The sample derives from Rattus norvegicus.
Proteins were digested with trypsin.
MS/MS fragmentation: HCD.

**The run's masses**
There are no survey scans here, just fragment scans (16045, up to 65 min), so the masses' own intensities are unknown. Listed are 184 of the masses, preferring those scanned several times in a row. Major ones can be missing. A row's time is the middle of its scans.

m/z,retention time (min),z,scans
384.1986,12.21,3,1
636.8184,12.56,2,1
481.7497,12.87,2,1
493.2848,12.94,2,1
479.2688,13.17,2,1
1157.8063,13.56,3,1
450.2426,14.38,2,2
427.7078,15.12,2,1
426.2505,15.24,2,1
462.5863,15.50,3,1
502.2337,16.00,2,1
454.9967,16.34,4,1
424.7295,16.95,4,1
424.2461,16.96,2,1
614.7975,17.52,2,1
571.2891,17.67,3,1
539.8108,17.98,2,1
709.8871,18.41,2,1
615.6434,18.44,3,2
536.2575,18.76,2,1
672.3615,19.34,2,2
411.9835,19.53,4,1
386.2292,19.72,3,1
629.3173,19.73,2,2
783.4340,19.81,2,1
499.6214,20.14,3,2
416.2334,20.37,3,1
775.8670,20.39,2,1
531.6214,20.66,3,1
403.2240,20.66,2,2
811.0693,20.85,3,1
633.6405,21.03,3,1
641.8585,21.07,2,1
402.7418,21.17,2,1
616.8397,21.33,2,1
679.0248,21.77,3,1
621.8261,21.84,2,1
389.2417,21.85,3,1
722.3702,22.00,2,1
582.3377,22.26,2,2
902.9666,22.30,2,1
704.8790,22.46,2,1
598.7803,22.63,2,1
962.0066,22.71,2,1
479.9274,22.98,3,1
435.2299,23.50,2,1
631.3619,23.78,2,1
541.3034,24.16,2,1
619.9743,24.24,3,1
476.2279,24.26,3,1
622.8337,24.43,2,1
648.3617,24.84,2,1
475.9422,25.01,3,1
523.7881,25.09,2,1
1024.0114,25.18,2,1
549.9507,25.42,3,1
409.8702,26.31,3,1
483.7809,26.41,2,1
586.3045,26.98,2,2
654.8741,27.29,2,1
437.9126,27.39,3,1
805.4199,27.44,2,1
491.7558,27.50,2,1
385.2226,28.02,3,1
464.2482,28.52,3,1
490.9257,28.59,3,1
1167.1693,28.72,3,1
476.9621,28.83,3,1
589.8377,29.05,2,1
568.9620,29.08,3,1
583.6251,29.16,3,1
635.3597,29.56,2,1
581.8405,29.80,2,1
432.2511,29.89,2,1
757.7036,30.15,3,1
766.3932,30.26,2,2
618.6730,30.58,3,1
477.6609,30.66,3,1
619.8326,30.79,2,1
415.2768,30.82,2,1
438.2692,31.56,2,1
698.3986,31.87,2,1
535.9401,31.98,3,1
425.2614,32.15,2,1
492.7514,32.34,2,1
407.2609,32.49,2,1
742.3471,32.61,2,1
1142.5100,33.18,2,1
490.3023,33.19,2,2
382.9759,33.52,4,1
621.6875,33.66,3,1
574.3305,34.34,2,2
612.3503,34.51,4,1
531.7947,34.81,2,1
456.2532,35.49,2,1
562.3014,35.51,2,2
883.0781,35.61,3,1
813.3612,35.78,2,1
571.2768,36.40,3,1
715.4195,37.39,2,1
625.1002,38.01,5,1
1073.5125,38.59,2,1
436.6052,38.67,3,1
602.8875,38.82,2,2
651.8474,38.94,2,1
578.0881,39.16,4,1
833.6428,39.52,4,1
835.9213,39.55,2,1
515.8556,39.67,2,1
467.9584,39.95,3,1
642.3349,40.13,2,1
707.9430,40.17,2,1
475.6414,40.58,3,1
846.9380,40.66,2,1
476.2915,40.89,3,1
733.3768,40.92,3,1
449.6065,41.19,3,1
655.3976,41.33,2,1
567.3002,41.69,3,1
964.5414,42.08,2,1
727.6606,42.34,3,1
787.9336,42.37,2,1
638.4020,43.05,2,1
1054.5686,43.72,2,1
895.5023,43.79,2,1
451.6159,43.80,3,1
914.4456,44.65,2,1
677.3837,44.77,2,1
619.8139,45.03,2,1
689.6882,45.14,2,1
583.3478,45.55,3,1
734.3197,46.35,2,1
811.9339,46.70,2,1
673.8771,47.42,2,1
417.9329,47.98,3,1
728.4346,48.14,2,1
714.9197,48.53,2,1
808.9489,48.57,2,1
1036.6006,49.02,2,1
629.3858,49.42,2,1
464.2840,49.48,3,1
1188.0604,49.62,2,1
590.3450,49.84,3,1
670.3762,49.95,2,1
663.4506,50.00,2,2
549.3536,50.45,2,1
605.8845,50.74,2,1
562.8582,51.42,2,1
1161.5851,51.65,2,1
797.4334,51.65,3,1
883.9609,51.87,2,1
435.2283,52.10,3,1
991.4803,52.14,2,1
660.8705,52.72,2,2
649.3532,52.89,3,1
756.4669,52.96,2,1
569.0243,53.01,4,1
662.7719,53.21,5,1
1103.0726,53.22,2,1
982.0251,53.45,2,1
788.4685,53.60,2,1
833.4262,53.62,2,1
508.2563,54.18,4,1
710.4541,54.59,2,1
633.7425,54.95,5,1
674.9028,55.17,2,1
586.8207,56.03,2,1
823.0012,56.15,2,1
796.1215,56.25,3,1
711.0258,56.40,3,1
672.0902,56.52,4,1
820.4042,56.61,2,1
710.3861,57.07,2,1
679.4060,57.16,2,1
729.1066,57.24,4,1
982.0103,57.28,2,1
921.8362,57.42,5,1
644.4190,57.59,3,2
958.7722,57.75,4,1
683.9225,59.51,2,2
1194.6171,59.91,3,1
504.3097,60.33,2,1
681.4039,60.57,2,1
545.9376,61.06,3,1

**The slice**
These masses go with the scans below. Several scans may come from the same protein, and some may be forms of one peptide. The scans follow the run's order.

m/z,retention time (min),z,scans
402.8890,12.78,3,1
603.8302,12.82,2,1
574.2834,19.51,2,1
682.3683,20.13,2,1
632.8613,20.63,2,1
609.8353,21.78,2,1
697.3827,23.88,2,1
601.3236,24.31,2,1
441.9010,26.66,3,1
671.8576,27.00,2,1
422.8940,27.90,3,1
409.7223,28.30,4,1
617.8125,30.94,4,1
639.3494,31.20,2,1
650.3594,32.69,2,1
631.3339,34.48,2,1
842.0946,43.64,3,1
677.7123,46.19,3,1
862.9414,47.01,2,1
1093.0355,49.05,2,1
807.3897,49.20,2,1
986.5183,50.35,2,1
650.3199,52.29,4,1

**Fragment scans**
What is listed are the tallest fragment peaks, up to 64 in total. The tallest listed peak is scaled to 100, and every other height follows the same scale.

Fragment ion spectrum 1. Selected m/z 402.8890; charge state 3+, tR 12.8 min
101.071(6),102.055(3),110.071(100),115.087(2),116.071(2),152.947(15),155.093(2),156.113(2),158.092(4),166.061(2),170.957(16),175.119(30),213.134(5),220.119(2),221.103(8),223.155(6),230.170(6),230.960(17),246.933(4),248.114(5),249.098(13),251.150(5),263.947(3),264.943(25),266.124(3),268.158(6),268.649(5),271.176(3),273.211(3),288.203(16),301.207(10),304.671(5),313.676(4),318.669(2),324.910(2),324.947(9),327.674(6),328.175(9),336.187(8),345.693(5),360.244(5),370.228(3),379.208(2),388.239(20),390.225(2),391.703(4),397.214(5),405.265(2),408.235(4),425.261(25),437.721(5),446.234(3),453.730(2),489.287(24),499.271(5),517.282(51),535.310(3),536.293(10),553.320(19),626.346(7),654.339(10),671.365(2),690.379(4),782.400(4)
Call: (+229.16)-ASEHQHIR, 0.99
From: Galactose-1-phosphate uridylyltransferase (Galt, P43424)
Matched peaks: 175.119 -> y(1), 288.203 -> y(2), 425.261 -> y(3), 213.134 -> y(3)^2+, 553.320 -> y(4), 690.379 -> y(5), 345.693 -> y(5)^2+, 453.730 -> y(7)^2+, 301.207 -> b(1), 388.239 -> b(2), 517.282 -> b(3), 654.339 -> b(4), 327.674 -> b(4)^2+, 782.400 -> b(5), 391.703 -> b(5)^2+, 158.092 -> y(1)-17, 271.176 -> y(2)-17, 408.235 -> y(3)-17, 535.310 -> y(4)-18, 536.293 -> y(4)-17, 268.649 -> y(4)-17^2+, 370.228 -> b(2)-18, 499.271 -> b(3)-18, 318.669 -> b(4)-18^2+, 273.211 -> a(1), 360.244 -> a(2), 489.287 -> a(3), 626.346 -> a(4), 397.214 -> precursor-17^3+, 223.155 -> internal HI-28, 251.150 -> internal HI, 266.124 -> internal HQ, 379.208 -> internal QHI, 101.071 -> imm(Q), 102.055 -> imm(E), 110.071 -> imm(H), 230.170 -> intact tag

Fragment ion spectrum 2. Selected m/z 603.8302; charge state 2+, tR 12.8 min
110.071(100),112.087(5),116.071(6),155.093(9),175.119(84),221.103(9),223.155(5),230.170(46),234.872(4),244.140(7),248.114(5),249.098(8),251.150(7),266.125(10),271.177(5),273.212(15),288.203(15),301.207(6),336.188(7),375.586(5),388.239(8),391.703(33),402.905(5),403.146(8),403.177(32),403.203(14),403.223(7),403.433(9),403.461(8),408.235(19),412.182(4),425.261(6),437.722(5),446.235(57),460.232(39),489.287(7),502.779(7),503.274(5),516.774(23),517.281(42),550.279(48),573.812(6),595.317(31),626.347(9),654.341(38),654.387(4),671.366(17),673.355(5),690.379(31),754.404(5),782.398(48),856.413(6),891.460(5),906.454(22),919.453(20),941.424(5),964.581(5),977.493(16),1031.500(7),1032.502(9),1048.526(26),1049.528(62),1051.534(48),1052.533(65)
Same neutral mass as scan 1, in a different charge state and at about the same time. Recurring here: that scan's b(3), b(4), b(5), b(5)^2+, y(1), y(2), y(3) and y(5).
Call: (+229.16)-ASEHQHIR, 0.99
From: Galactose-1-phosphate uridylyltransferase (Galt, P43424)
Matched peaks: 175.119 -> y(1), 288.203 -> y(2), 425.261 -> y(3), 690.379 -> y(5), 906.454 -> y(7), 301.207 -> b(1), 388.239 -> b(2), 517.281 -> b(3), 654.341 -> b(4), 782.398 -> b(5), 391.703 -> b(5)^2+, 919.453 -> b(6), 460.232 -> b(6)^2+, 516.774 -> b(7)^2+, 271.177 -> y(2)-17, 408.235 -> y(3)-17, 673.355 -> y(5)-17, 273.212 -> a(1), 489.287 -> a(3), 626.347 -> a(4), 754.404 -> a(5), 891.460 -> a(6), 595.317 -> precursor-17^2+, 223.155 -> internal HI-28, 251.150 -> internal HI, 266.125 -> internal HQ, 110.071 -> imm(H), 112.087 -> imm(R-17), 230.170 -> intact tag

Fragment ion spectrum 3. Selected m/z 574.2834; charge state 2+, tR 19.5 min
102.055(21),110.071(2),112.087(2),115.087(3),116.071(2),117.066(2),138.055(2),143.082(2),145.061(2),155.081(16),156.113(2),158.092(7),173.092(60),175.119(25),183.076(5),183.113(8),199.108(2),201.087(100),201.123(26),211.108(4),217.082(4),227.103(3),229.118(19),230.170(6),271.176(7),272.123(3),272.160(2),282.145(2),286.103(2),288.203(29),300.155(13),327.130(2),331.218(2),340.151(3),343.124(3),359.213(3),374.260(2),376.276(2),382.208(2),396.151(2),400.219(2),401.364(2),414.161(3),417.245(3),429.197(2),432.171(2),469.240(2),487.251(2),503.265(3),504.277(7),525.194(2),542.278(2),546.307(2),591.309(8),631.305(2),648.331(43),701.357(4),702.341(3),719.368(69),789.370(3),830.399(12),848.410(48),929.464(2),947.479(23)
Call: AEVEAGSSELR, 0.99
From: Gasdermin domain containing 1 (Predicted), isoform CRA_a (Gsdmd, A6HS22)
Matched peaks: 175.119 -> y(1), 288.203 -> y(2), 417.245 -> y(3), 504.277 -> y(4), 591.309 -> y(5), 648.331 -> y(6), 719.368 -> y(7), 848.410 -> y(8), 947.479 -> y(9), 201.087 -> b(2), 300.155 -> b(3), 429.197 -> b(4), 158.092 -> y(1)-17, 271.176 -> y(2)-17, 400.219 -> y(3)-17, 487.251 -> y(4)-17, 631.305 -> y(6)-17, 701.357 -> y(7)-18, 702.341 -> y(7)-17, 830.399 -> y(8)-18, 929.464 -> y(9)-18, 183.076 -> b(2)-18, 282.145 -> b(3)-18, 173.092 -> a(2), 272.160 -> a(3), 117.066 -> internal GS-28, 145.061 -> internal GS, 201.123 -> internal EV-28, 211.108 -> internal EV-18, 217.082 -> internal SE, 229.118 -> internal EV, 102.055 -> imm(E), 112.087 -> imm(R-17)

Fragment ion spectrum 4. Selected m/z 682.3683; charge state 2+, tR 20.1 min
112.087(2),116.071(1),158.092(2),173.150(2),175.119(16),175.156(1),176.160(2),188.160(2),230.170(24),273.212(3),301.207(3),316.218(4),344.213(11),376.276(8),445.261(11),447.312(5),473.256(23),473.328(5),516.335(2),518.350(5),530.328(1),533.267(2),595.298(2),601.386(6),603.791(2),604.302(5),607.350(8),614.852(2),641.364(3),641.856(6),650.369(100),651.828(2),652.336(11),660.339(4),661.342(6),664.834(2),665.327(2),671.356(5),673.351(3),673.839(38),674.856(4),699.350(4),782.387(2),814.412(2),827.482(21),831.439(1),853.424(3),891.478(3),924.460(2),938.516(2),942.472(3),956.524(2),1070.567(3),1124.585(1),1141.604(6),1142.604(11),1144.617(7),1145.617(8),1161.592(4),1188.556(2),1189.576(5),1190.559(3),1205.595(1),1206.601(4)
Call: (+229.16)-NEPEM(+15.99)AAK(+229.16), 0.99
From: Alpha-2-macroglobulin receptor-associated protein (Lrpap1, Q99068)
Matched peaks: 376.276 -> y(1), 447.312 -> y(2), 518.350 -> y(3), 891.478 -> y(6), 344.213 -> b(1), 473.256 -> b(2), 699.350 -> b(4), 601.386 -> y(4)-64, 827.482 -> y(6)-64, 956.524 -> y(7)-64, 782.387 -> b(5)-64, 853.424 -> b(6)-64, 924.460 -> b(7)-64, 316.218 -> a(1), 445.261 -> a(2), 671.356 -> a(4), 650.369 -> precursor-64^2+, 230.170 -> intact tag

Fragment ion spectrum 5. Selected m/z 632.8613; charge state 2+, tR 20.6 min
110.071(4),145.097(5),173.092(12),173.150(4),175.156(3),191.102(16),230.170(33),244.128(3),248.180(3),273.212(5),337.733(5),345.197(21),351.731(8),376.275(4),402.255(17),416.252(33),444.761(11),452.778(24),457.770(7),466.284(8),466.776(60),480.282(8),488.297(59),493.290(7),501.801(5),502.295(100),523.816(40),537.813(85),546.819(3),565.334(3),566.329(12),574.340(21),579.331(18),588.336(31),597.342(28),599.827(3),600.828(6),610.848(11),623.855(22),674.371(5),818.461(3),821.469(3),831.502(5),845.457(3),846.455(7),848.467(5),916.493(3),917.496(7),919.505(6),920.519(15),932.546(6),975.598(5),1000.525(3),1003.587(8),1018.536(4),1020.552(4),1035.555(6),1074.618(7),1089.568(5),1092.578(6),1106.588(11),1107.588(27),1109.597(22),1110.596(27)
Call: (+229.16)-DK(+229.16)ETAATA, 0.75; other, 0.25
From: Galactose-1-phosphate uridylyltransferase (Galt, P43424), if the peptide is right
Matched peaks: 191.102 -> y(2), 920.519 -> y(7), 345.197 -> b(1), 831.502 -> b(3), 932.546 -> b(4), 466.776 -> b(4)^2+, 1003.587 -> b(5), 502.295 -> b(5)^2+, 1074.618 -> b(6), 537.813 -> b(6)^2+, 588.336 -> b(7)^2+, 173.092 -> y(2)-18, 244.128 -> y(3)-18, 457.770 -> b(4)-18^2+, 493.290 -> b(5)-18^2+, 579.331 -> b(7)-18^2+, 623.855 -> precursor-18^2+, 230.170 -> intact tag

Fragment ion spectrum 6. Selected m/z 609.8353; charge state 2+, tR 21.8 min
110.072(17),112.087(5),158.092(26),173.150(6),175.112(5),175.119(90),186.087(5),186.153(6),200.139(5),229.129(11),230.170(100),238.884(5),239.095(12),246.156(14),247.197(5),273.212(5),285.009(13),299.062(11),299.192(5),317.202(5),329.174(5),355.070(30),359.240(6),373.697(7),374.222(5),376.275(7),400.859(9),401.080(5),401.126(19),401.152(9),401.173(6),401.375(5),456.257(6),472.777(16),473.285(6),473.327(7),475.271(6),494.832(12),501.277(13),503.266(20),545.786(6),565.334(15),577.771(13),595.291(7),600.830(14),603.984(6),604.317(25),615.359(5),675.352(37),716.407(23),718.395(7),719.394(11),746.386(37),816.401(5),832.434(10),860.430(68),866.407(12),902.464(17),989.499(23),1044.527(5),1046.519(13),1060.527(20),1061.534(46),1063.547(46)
Call: (+229.16)-SGETAANIAR, 0.99
From: Adhesion G protein-coupled receptor L3 (Adgrl3, Q9Z173)
Matched peaks: 175.119 -> y(1), 246.156 -> y(2), 359.240 -> y(3), 473.285 -> y(4), 615.359 -> y(6), 716.407 -> y(7), 902.464 -> y(9), 317.202 -> b(1), 374.222 -> b(2), 503.266 -> b(3), 604.317 -> b(4), 675.352 -> b(5), 746.386 -> b(6), 860.430 -> b(7), 158.092 -> y(1)-17, 229.129 -> y(2)-17, 456.257 -> y(4)-17, 475.271 -> a(3), 718.395 -> a(6), 832.434 -> a(7), 600.830 -> precursor-18^2+, 186.087 -> internal AN, 112.087 -> imm(R-17), 230.170 -> intact tag

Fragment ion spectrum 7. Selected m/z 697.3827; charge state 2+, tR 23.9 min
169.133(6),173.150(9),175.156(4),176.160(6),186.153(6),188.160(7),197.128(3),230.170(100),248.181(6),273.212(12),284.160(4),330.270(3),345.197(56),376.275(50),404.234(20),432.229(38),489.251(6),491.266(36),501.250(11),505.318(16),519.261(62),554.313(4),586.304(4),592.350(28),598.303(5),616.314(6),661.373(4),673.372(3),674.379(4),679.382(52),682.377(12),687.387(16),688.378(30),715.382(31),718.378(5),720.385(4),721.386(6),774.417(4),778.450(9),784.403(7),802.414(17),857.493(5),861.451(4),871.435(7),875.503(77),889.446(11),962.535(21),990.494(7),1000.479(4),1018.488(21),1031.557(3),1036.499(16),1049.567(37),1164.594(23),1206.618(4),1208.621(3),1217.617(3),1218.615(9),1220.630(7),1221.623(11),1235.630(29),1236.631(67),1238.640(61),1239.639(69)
Call: (+229.16)-DSSPVSSEK(+229.16), 0.99
From: CD19 molecule (Cd19, F1LNH2)
Matched peaks: 376.275 -> y(1), 505.318 -> y(2), 592.350 -> y(3), 679.382 -> y(4), 778.450 -> y(5), 875.503 -> y(6), 962.535 -> y(7), 1049.567 -> y(8), 345.197 -> b(1), 432.229 -> b(2), 519.261 -> b(3), 616.314 -> b(4), 715.382 -> b(5), 802.414 -> b(6), 889.446 -> b(7), 1018.488 -> b(8), 661.373 -> y(4)-18, 857.493 -> y(6)-18, 1031.557 -> y(8)-18, 501.250 -> b(3)-18, 598.303 -> b(4)-18, 784.403 -> b(6)-18, 871.435 -> b(7)-18, 1000.479 -> b(8)-18, 404.234 -> a(2), 491.266 -> a(3), 687.387 -> a(5), 774.417 -> a(6), 861.451 -> a(7), 990.494 -> a(8), 688.378 -> precursor-18^2+, 169.133 -> internal PV-28, 197.128 -> internal PV, 284.160 -> internal SPV, 230.170 -> intact tag

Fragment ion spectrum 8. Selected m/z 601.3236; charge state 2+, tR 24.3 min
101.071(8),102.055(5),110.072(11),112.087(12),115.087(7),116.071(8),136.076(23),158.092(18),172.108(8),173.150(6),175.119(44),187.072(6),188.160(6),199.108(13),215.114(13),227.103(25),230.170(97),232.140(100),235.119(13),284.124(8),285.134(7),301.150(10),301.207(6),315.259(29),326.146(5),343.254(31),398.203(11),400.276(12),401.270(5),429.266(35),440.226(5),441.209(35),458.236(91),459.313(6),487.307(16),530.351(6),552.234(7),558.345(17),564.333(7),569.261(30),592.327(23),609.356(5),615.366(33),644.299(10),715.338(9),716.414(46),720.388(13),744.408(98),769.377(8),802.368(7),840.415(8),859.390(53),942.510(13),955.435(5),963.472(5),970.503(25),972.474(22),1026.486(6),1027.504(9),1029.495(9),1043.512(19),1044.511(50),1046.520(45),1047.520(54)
Call: (+229.16)-LGSAGEPEGR, 0.99
From: LOC681708 protein (Tmem41a, A0A9K3Y6N6)
Matched peaks: 175.119 -> y(1), 232.140 -> y(2), 458.236 -> y(4), 644.299 -> y(6), 715.338 -> y(7), 802.368 -> y(8), 859.390 -> y(9), 343.254 -> b(1), 400.276 -> b(2), 487.307 -> b(3), 558.345 -> b(4), 615.366 -> b(5), 744.408 -> b(6), 970.503 -> b(8), 158.092 -> y(1)-17, 215.114 -> y(2)-17, 440.226 -> y(4)-18, 441.209 -> y(4)-17, 285.134 -> y(5)-18^2+, 315.259 -> a(1), 459.313 -> a(3), 530.351 -> a(4), 716.414 -> a(6), 942.510 -> a(8), 187.072 -> internal GE, 199.108 -> internal EP-28, 227.103 -> internal EP, 284.124 -> internal GEP, 102.055 -> imm(E), 112.087 -> imm(R-17), 230.170 -> intact tag
Probable second peptide in the scan: (+229.16)-AQYQQDASLPHC(+57.02)R/3 at m/z 601.63, with 429.266 -> b(2), 569.261 -> y(4), 592.327 -> b(3), 720.388 -> b(4), 769.377 -> y(6), 840.415 -> y(7), 955.435 -> y(8), 963.472 -> b(6)

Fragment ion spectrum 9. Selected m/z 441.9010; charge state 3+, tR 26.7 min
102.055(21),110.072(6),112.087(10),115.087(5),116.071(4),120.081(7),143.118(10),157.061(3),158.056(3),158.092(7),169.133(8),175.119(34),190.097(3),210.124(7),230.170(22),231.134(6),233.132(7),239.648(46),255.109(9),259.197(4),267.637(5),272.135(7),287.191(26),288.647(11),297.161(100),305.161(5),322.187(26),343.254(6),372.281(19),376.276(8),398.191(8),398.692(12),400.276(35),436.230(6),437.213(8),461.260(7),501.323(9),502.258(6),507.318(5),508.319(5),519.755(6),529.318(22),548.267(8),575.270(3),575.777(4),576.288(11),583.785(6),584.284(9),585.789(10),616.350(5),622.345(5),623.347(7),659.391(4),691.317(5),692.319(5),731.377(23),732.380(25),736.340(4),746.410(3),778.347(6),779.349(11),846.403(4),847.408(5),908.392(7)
Call: (+229.16)-GLESDDRFR, 0.99
From: Peroxiredoxin-4 (Prdx4, Q9Z0V5)
Matched peaks: 175.119 -> y(1), 322.187 -> y(2), 239.648 -> y(3)^2+, 297.161 -> y(4)^2+, 398.191 -> y(6)^2+, 287.191 -> b(1), 400.276 -> b(2), 529.318 -> b(3), 616.350 -> b(4), 731.377 -> b(5), 846.403 -> b(6), 158.092 -> y(1)-17, 305.161 -> y(2)-17, 461.260 -> y(3)-17, 231.134 -> y(3)-17^2+, 576.288 -> y(4)-17, 288.647 -> y(4)-17^2+, 691.317 -> y(5)-17, 778.347 -> y(6)-17, 259.197 -> a(1), 372.281 -> a(2), 501.323 -> a(3), 272.135 -> internal DR, 102.055 -> imm(E), 112.087 -> imm(R-17), 120.081 -> imm(F), 230.170 -> intact tag

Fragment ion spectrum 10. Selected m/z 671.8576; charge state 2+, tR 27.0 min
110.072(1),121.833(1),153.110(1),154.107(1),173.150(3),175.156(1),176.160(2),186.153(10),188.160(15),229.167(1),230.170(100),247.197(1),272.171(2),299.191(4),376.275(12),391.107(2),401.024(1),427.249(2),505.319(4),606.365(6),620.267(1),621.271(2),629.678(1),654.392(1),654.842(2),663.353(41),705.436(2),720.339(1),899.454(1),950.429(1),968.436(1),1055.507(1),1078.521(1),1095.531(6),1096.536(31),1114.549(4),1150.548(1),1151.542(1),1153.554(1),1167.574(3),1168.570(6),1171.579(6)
Call: unassigned

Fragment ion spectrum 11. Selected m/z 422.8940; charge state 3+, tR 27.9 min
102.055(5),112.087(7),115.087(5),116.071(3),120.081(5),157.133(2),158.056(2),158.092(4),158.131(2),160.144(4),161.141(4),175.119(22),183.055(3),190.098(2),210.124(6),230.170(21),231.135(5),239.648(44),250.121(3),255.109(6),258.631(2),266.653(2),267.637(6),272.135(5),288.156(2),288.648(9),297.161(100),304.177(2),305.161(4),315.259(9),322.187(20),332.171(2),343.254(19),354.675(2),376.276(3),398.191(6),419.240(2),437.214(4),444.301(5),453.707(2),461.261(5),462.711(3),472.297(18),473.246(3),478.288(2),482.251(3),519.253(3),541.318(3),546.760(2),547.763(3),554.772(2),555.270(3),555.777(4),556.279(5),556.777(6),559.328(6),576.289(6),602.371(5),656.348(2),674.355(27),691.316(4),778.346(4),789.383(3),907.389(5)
Relative to scan 9, the neutral mass is about 57.02 Da lighter. Recurring here: that scan's y(1), y(2), y(3)^2+, y(4)^2+ and y(6)^2+. Shifted by that mass: scan 9's b(2) to 343.254 (b(1) here), b(3) to 472.297 (b(2) here), b(4) to 559.328 (b(3) here), b(5) to 674.355 (b(4) here), b(6) to 789.383 (b(5) here).
Call: (+229.16)-LESDDRFR, 0.99
From: Peroxiredoxin-4 (Prdx4, Q9Z0V5)
Matched peaks: 175.119 -> y(1), 322.187 -> y(2), 478.288 -> y(3), 239.648 -> y(3)^2+, 297.161 -> y(4)^2+, 354.675 -> y(5)^2+, 398.191 -> y(6)^2+, 462.711 -> y(7)^2+, 343.254 -> b(1), 472.297 -> b(2), 559.328 -> b(3), 674.355 -> b(4), 789.383 -> b(5), 473.246 -> b(6)^2+, 158.092 -> y(1)-17, 304.177 -> y(2)-18, 305.161 -> y(2)-17, 461.261 -> y(3)-17, 231.135 -> y(3)-17^2+, 576.289 -> y(4)-17, 288.156 -> y(4)-18^2+, 288.648 -> y(4)-17^2+, 691.316 -> y(5)-17, 778.346 -> y(6)-17, 907.389 -> y(7)-17, 453.707 -> y(7)-18^2+, 541.318 -> b(3)-18, 656.348 -> b(4)-18, 315.259 -> a(1), 444.301 -> a(2), 272.135 -> internal DR, 102.055 -> imm(E), 112.087 -> imm(R-17), 120.081 -> imm(F), 230.170 -> intact tag

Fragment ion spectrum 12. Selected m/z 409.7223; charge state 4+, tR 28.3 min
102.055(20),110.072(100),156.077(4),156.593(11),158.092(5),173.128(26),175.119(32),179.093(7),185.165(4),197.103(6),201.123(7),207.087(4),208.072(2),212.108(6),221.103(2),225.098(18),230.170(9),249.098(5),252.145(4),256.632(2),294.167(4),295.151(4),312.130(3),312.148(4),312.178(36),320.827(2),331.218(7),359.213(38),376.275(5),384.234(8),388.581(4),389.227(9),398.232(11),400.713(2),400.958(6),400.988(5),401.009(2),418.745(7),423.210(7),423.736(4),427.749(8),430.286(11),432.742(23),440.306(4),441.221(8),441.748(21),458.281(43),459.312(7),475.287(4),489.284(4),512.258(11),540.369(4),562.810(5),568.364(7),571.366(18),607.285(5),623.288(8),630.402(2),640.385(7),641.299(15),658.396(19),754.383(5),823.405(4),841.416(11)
Call: (+229.16)-EVLSHSLEAEHR, 0.99
From: Vasculin-like protein 1 (Gpbp1l1, Q3KR53)
Matched peaks: 175.119 -> y(1), 312.178 -> y(2), 156.593 -> y(2)^2+, 441.221 -> y(3), 512.258 -> y(4), 256.632 -> y(4)^2+, 641.299 -> y(5), 754.383 -> y(6), 841.416 -> y(7), 359.213 -> b(1), 458.281 -> b(2), 571.366 -> b(3), 658.396 -> b(4), 398.232 -> b(5)^2+, 441.748 -> b(6)^2+, 562.810 -> b(8)^2+, 158.092 -> y(1)-17, 294.167 -> y(2)-18, 295.151 -> y(2)-17, 423.210 -> y(3)-18, 212.108 -> y(3)-18^2+, 623.288 -> y(5)-18, 312.148 -> y(5)-18^2+, 823.405 -> y(7)-18, 640.385 -> b(4)-18, 389.227 -> b(5)-18^2+, 432.742 -> b(6)-18^2+, 489.284 -> b(7)-18^2+, 331.218 -> a(1), 430.286 -> a(2), 630.402 -> a(4), 173.128 -> internal LS-28, 197.103 -> internal SH-28, 201.123 -> internal LS, 207.087 -> internal SH-18, 225.098 -> internal SH, 312.130 -> internal SHS, 102.055 -> imm(E), 110.072 -> imm(H), 230.170 -> intact tag

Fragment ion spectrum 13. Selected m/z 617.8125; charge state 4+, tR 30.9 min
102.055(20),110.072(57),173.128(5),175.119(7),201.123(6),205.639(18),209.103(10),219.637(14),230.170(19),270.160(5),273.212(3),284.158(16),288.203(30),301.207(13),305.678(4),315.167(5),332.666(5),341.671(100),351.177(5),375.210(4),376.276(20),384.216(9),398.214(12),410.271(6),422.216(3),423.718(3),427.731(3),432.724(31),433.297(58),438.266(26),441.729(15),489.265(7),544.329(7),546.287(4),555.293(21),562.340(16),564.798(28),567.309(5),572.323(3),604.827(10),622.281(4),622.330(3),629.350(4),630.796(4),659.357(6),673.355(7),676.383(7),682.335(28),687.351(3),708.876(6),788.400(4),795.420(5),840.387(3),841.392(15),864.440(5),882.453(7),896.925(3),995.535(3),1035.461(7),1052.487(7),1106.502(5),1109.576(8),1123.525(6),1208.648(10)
Call: (+229.16)-AHEDLSINVHASC(+57.02)ENEGK(+229.16), 0.99
From: Integrin alpha-4 (Itga4, D3ZMQ3)
Matched peaks: 376.276 -> y(1), 433.297 -> y(2), 562.340 -> y(3), 676.383 -> y(4), 1052.487 -> y(7), 1123.525 -> y(8), 630.796 -> y(9)^2+, 301.207 -> b(1), 438.266 -> b(2), 219.637 -> b(2)^2+, 567.309 -> b(3), 284.158 -> b(3)^2+, 682.335 -> b(4), 341.671 -> b(4)^2+, 795.420 -> b(5), 398.214 -> b(5)^2+, 882.453 -> b(6), 441.729 -> b(6)^2+, 995.535 -> b(7), 1109.576 -> b(8), 555.293 -> b(8)^2+, 1208.648 -> b(9), 604.827 -> b(9)^2+, 673.355 -> b(10)^2+, 708.876 -> b(11)^2+, 896.925 -> b(14)^2+, 544.329 -> y(3)-18, 659.357 -> y(4)-17, 788.400 -> y(5)-17, 1035.461 -> y(7)-17, 1106.502 -> y(8)-17, 622.281 -> y(9)-17^2+, 332.666 -> b(4)-18^2+, 864.440 -> b(6)-18, 432.724 -> b(6)-18^2+, 489.265 -> b(7)-18^2+, 546.287 -> b(8)-18^2+, 273.212 -> a(1), 410.271 -> a(2), 173.128 -> internal LS-28, 201.123 -> internal LS, 209.103 -> internal HA, 315.167 -> internal SIN, 351.177 -> internal NVH, 422.216 -> internal NVHA, 102.055 -> imm(E), 110.072 -> imm(H), 230.170 -> intact tag

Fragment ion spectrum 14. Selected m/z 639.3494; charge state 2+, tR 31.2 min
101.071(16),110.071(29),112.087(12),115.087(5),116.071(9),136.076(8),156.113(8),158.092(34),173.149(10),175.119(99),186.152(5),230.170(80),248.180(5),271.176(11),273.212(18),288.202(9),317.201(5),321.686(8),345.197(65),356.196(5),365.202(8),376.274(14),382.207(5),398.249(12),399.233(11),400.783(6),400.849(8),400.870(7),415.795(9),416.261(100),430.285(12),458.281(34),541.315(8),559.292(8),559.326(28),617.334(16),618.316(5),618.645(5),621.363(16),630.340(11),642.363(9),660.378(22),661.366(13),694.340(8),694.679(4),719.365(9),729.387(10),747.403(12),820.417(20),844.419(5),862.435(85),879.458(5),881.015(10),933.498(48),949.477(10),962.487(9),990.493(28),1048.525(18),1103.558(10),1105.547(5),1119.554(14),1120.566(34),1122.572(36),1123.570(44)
Call: (+229.16)-DLTTSDQLR, 0.99
From: Adhesion G protein-coupled receptor L3 (Adgrl3, Q9Z173)
Matched peaks: 175.119 -> y(1), 288.202 -> y(2), 416.261 -> y(3), 618.316 -> y(5), 719.365 -> y(6), 820.417 -> y(7), 933.498 -> y(8), 345.197 -> b(1), 458.281 -> b(2), 559.326 -> b(3), 660.378 -> b(4), 747.403 -> b(5), 862.435 -> b(6), 990.493 -> b(7), 158.092 -> y(1)-17, 271.176 -> y(2)-17, 398.249 -> y(3)-18, 399.233 -> y(3)-17, 541.315 -> b(3)-18, 642.363 -> b(4)-18, 729.387 -> b(5)-18, 844.419 -> b(6)-18, 317.201 -> a(1), 430.285 -> a(2), 630.340 -> precursor-18^2+, 101.071 -> imm(Q), 112.087 -> imm(R-17), 230.170 -> intact tag

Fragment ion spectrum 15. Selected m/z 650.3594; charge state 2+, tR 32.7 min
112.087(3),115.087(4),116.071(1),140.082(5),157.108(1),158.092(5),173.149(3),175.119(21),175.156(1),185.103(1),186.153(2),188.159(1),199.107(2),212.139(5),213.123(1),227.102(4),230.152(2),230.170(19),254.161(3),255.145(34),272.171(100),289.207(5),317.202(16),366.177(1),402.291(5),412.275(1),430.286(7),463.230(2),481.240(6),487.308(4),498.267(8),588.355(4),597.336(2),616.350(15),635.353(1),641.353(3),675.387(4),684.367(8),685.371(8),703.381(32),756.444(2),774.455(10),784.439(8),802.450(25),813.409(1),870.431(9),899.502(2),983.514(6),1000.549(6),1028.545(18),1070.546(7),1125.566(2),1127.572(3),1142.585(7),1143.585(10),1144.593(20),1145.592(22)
Call: (+229.16)-SIGESVPEPR, 0.99
From: Mannose-1-phosphate guanylyltransferase catalytic subunit beta (Gmppb, A6I329)
Matched peaks: 175.119 -> y(1), 272.171 -> y(2), 498.267 -> y(4), 597.336 -> y(5), 684.367 -> y(6), 813.409 -> y(7), 870.431 -> y(8), 983.514 -> y(9), 317.202 -> b(1), 430.286 -> b(2), 487.308 -> b(3), 616.350 -> b(4), 703.381 -> b(5), 802.450 -> b(6), 899.502 -> b(7), 1028.545 -> b(8), 157.108 -> y(1)-18, 158.092 -> y(1)-17, 254.161 -> y(2)-18, 255.145 -> y(2)-17, 481.240 -> y(4)-17, 412.275 -> b(2)-18, 685.371 -> b(5)-18, 784.439 -> b(6)-18, 289.207 -> a(1), 402.291 -> a(2), 588.355 -> a(4), 675.387 -> a(5), 774.455 -> a(6), 1000.549 -> a(8), 641.353 -> precursor-18^2+, 199.107 -> internal PE-28, 227.102 -> internal PE, 112.087 -> imm(R-17), 230.170 -> intact tag

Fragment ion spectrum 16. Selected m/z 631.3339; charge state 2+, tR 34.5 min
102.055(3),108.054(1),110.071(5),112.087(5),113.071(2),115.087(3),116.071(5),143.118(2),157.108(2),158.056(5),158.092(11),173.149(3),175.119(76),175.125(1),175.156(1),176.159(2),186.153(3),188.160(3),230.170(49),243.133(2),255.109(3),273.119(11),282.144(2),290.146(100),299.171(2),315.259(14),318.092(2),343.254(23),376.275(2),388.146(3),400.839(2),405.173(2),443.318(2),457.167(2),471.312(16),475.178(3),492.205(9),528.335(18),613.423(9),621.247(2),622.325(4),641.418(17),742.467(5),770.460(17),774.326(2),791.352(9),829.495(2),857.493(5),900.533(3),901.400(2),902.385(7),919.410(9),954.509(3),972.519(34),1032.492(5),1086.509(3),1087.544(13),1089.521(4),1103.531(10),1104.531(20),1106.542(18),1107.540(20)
Call: (+229.16)-LQGLESDDR, 0.99
From: Peroxiredoxin-4 (Prdx4, Q9Z0V5)
Matched peaks: 175.119 -> y(1), 290.146 -> y(2), 405.173 -> y(3), 492.205 -> y(4), 621.247 -> y(5), 791.352 -> y(7), 919.410 -> y(8), 343.254 -> b(1), 471.312 -> b(2), 528.335 -> b(3), 641.418 -> b(4), 770.460 -> b(5), 857.493 -> b(6), 972.519 -> b(7), 1087.544 -> b(8), 157.108 -> y(1)-18, 158.092 -> y(1)-17, 273.119 -> y(2)-17, 388.146 -> y(3)-17, 475.178 -> y(4)-17, 774.326 -> y(7)-17, 901.400 -> y(8)-18, 902.385 -> y(8)-17, 954.509 -> b(7)-18, 315.259 -> a(1), 443.318 -> a(2), 613.423 -> a(4), 742.467 -> a(5), 829.495 -> a(6), 622.325 -> precursor-18^2+, 243.133 -> internal LE, 299.171 -> internal QGL, 318.092 -> internal SDD, 102.055 -> imm(E), 112.087 -> imm(R-17), 230.170 -> intact tag

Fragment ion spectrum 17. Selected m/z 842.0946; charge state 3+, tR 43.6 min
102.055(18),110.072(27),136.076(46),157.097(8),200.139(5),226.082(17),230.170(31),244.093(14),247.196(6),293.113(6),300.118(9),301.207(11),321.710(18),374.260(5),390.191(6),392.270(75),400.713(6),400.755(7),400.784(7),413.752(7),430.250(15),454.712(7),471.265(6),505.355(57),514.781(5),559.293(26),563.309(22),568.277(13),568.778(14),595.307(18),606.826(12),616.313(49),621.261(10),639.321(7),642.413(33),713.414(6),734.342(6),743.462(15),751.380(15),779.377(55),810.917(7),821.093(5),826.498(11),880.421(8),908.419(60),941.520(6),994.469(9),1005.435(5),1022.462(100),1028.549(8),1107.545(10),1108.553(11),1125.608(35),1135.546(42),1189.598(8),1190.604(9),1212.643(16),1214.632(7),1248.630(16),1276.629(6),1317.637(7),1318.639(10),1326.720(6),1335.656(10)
Call: not identified

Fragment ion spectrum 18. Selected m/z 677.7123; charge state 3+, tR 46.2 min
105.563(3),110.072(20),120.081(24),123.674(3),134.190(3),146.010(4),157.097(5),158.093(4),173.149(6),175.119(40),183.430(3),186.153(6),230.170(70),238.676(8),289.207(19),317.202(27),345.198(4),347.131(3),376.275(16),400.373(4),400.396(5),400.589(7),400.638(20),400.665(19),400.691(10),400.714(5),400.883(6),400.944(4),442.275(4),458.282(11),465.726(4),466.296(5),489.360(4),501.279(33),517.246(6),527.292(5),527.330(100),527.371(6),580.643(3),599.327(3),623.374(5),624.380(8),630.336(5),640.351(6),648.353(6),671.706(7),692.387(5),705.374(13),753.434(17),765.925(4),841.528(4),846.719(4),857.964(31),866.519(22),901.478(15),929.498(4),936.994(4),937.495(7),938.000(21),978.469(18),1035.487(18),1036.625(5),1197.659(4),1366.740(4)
Call: (+229.16)-SPSFGTGDGLLLRPQTR, 0.99
From: Rho guanine nucleotide exchange factor 17 (Arhgef17, A0A0G2JXT9)
Matched peaks: 175.119 -> y(1), 442.275 -> y(7)^2+, 527.330 -> y(9)^2+, 692.387 -> y(13)^2+, 857.964 -> y(16)^2+, 317.202 -> b(1), 501.279 -> b(3), 648.353 -> b(4), 705.374 -> b(5), 978.469 -> b(8), 1035.487 -> b(9), 765.925 -> b(13)^2+, 158.093 -> y(1)-17, 640.351 -> y(5)-17, 753.434 -> y(6)-17, 866.519 -> y(7)-17, 1036.625 -> y(9)-17, 1366.740 -> y(13)-17, 630.336 -> b(4)-18, 289.207 -> a(1), 671.706 -> precursor-18^3+, 120.081 -> imm(F), 230.170 -> intact tag

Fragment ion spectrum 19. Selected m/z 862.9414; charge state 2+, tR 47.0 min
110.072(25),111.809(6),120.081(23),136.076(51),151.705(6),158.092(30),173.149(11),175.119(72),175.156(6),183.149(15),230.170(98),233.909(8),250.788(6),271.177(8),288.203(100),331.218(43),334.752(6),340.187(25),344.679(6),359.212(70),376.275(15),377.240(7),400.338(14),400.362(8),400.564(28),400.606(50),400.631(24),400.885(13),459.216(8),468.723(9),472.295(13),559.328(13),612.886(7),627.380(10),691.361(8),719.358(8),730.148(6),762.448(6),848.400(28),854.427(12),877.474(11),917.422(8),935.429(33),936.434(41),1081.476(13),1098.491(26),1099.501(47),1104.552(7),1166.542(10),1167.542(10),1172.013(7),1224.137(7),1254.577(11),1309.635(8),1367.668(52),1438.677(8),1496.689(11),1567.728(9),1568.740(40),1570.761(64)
Call: (+229.16)-ELSC(+57.02)ESYPIELR, 0.99
From: Adhesion G protein-coupled receptor L3 (Adgrl3, Q9Z173)
Matched peaks: 175.119 -> y(1), 288.203 -> y(2), 627.380 -> y(5), 877.474 -> y(7), 1166.542 -> y(9), 359.212 -> b(1), 472.295 -> b(2), 559.328 -> b(3), 719.358 -> b(4), 848.400 -> b(5), 935.429 -> b(6), 1098.491 -> b(7), 158.092 -> y(1)-17, 271.177 -> y(2)-17, 917.422 -> b(6)-18, 331.218 -> a(1), 691.361 -> a(4), 854.427 -> precursor-17^2+, 340.187 -> internal PIE, 136.076 -> imm(Y), 230.170 -> intact tag, 1167.542 -> y(9) M+1

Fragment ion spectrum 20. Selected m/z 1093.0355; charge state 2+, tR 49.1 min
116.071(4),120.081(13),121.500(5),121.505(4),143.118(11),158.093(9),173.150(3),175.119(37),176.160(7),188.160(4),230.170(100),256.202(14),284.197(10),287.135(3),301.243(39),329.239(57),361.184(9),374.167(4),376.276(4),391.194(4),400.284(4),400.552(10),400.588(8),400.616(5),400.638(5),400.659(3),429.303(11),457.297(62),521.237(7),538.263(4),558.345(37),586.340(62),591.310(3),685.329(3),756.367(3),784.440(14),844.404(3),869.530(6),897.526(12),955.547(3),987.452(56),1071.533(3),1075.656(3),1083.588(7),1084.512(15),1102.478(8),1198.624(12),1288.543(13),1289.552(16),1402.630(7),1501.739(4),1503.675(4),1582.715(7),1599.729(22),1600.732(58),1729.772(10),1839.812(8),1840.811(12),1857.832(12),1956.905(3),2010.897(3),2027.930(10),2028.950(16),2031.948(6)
Call: (+229.16)-VQEPTLGEDGSSAFFSER, 0.99
From: Supervillin (Svil, A0A8I6GFU3)
Matched peaks: 175.119 -> y(1), 391.194 -> y(3), 538.263 -> y(4), 685.329 -> y(5), 756.367 -> y(6), 987.452 -> y(9), 1102.478 -> y(10), 1288.543 -> y(12), 1599.729 -> y(15), 329.239 -> b(1), 457.297 -> b(2), 586.340 -> b(3), 784.440 -> b(5), 897.526 -> b(6), 1083.588 -> b(8), 1198.624 -> b(9), 158.093 -> y(1)-17, 287.135 -> y(2)-17, 374.167 -> y(3)-17, 521.237 -> y(4)-17, 1582.715 -> y(15)-17, 1839.812 -> y(17)-17, 301.243 -> a(1), 429.303 -> a(2), 558.345 -> a(3), 869.530 -> a(6), 1084.512 -> precursor-17^2+, 120.081 -> imm(F), 230.170 -> intact tag, 1289.552 -> y(12) M+1, 1840.811 -> y(17)-17 M+1

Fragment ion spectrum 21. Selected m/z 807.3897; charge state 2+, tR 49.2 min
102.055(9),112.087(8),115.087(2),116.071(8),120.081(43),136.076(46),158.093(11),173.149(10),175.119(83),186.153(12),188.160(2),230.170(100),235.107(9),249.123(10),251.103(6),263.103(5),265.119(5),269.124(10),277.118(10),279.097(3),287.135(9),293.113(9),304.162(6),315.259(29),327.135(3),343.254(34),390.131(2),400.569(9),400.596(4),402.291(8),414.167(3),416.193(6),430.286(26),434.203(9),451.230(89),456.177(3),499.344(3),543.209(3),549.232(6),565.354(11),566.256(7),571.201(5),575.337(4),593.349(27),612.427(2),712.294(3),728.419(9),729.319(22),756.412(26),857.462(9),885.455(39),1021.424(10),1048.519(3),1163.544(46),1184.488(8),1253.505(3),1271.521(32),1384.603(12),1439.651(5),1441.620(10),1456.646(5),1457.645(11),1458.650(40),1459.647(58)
Call: (+229.16)-LSYYEYDFER, 0.99
From: Tyrosine-protein kinase (Btk, A0A0G2K6M9)
Matched peaks: 175.119 -> y(1), 304.162 -> y(2), 451.230 -> y(3), 566.256 -> y(4), 729.319 -> y(5), 1021.424 -> y(7), 1184.488 -> y(8), 1271.521 -> y(9), 343.254 -> b(1), 430.286 -> b(2), 593.349 -> b(3), 756.412 -> b(4), 885.455 -> b(5), 1048.519 -> b(6), 1163.544 -> b(7), 1439.651 -> b(9), 158.093 -> y(1)-17, 287.135 -> y(2)-17, 434.203 -> y(3)-17, 549.232 -> y(4)-17, 712.294 -> y(5)-17, 1253.505 -> y(9)-18, 575.337 -> b(3)-18, 315.259 -> a(1), 402.291 -> a(2), 565.354 -> a(3), 728.419 -> a(4), 857.462 -> a(5), 235.107 -> internal DF-28, 249.123 -> internal FE-28, 251.103 -> internal SY, 263.103 -> internal DF, 265.119 -> internal YE-28, 277.118 -> internal FE, 279.097 -> internal YD, 293.113 -> internal YE, 327.135 -> internal YY, 414.167 -> internal SYY, 456.177 -> internal YYE, 543.209 -> internal SYYE, 571.201 -> internal YEYD, 102.055 -> imm(E), 112.087 -> imm(R-17), 120.081 -> imm(F), 136.076 -> imm(Y), 230.170 -> intact tag

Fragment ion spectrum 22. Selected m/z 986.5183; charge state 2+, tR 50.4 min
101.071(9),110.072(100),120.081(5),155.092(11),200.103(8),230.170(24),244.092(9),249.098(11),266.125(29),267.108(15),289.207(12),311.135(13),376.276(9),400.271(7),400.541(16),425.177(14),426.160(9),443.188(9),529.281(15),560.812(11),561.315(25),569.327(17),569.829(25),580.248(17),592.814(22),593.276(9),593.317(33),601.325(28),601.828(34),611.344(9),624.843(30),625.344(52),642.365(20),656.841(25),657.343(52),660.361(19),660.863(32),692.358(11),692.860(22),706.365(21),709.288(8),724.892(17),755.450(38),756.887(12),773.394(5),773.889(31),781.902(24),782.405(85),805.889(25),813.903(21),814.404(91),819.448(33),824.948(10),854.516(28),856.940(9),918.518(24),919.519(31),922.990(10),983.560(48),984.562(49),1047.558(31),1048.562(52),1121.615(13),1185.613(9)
Call: (+229.16)-SM(+15.99)ELLVEHQAQDILT, 0.98
From: 26S proteasome non-ATPase regulatory subunit 13 (Psmd13, B0BN93)
Matched peaks: 660.361 -> y(6), 593.276 -> b(3), 706.365 -> b(4), 819.448 -> b(5), 918.518 -> b(6), 1047.558 -> b(7), 592.814 -> b(8)^2+, 656.841 -> b(9)^2+, 692.358 -> b(10)^2+, 813.903 -> b(12)^2+, 529.281 -> b(3)-64, 642.365 -> b(4)-64, 755.450 -> b(5)-64, 854.516 -> b(6)-64, 983.560 -> b(7)-64, 289.207 -> a(1), 443.188 -> internal QAQD, 101.071 -> imm(Q), 110.072 -> imm(H), 230.170 -> intact tag, 984.562 -> b(7)-64 M+1

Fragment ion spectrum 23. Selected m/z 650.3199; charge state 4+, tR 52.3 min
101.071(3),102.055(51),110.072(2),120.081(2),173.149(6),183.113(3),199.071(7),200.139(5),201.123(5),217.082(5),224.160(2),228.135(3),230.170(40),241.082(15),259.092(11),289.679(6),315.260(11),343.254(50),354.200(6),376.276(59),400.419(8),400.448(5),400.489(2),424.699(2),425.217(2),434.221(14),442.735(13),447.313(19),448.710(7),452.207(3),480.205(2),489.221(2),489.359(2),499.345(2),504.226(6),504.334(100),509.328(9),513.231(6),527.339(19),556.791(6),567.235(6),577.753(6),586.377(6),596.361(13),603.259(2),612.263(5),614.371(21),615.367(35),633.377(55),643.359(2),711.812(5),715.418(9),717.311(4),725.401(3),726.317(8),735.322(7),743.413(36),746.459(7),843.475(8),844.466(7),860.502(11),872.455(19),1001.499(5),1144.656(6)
Call: unknown

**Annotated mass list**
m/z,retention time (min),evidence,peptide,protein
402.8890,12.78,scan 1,(+229.16)-ASEHQHIR,Galt
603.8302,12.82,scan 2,(+229.16)-ASEHQHIR,Galt
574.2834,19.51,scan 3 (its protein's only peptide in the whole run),AEVEAGSSELR,Gsdmd (rests on one peptide)
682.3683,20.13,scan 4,(+229.16)-NEPEM(+15.99)AAK(+229.16),Lrpap1
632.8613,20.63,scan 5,(+229.16)-DK(+229.16)ETAATA (uncertain),"Galt, if the peptide is right"
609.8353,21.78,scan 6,(+229.16)-SGETAANIAR,Adgrl3
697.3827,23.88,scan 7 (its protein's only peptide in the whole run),(+229.16)-DSSPVSSEK(+229.16),Cd19 (rests on one peptide)
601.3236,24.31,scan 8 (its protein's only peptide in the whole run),(+229.16)-LGSAGEPEGR,Tmem41a (rests on one peptide)
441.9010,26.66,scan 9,(+229.16)-GLESDDRFR,Prdx4
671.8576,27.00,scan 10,unknown,-
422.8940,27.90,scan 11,(+229.16)-LESDDRFR,Prdx4
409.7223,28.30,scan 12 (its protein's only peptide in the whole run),(+229.16)-EVLSHSLEAEHR,Gpbp1l1 (rests on one peptide)
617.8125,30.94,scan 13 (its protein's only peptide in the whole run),(+229.16)-AHEDLSINVHASC(+57.02)ENEGK(+229.16),Itga4 (rests on one peptide)
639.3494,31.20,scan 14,(+229.16)-DLTTSDQLR,Adgrl3
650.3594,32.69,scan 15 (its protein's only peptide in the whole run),(+229.16)-SIGESVPEPR,Gmppb (rests on one peptide)
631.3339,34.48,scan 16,(+229.16)-LQGLESDDR,Prdx4
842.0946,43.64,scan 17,unknown,-
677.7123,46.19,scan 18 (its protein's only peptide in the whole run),(+229.16)-SPSFGTGDGLLLRPQTR,Arhgef17 (rests on one peptide)
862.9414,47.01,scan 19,(+229.16)-ELSC(+57.02)ESYPIELR,Adgrl3
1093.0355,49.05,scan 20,(+229.16)-VQEPTLGEDGSSAFFSER,Svil
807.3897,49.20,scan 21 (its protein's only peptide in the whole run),(+229.16)-LSYYEYDFER,Btk (rests on one peptide)
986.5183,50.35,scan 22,(+229.16)-SM(+15.99)ELLVEHQAQDILT,Psmd13
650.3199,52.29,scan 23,unknown,-

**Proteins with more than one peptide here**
- Scans 6, 14 and 19: 3 peptides of Adhesion G protein-coupled receptor L3 (Adgrl3, Q9Z173). These scans cover residues 101-112, 631-640 and 723-731 of its 1550 residues.
- Scans 9, 11 and 16: 3 peptides of Peroxiredoxin-4 (Prdx4, Q9Z0V5). These scans cover residues 37-47 of its 273 residues.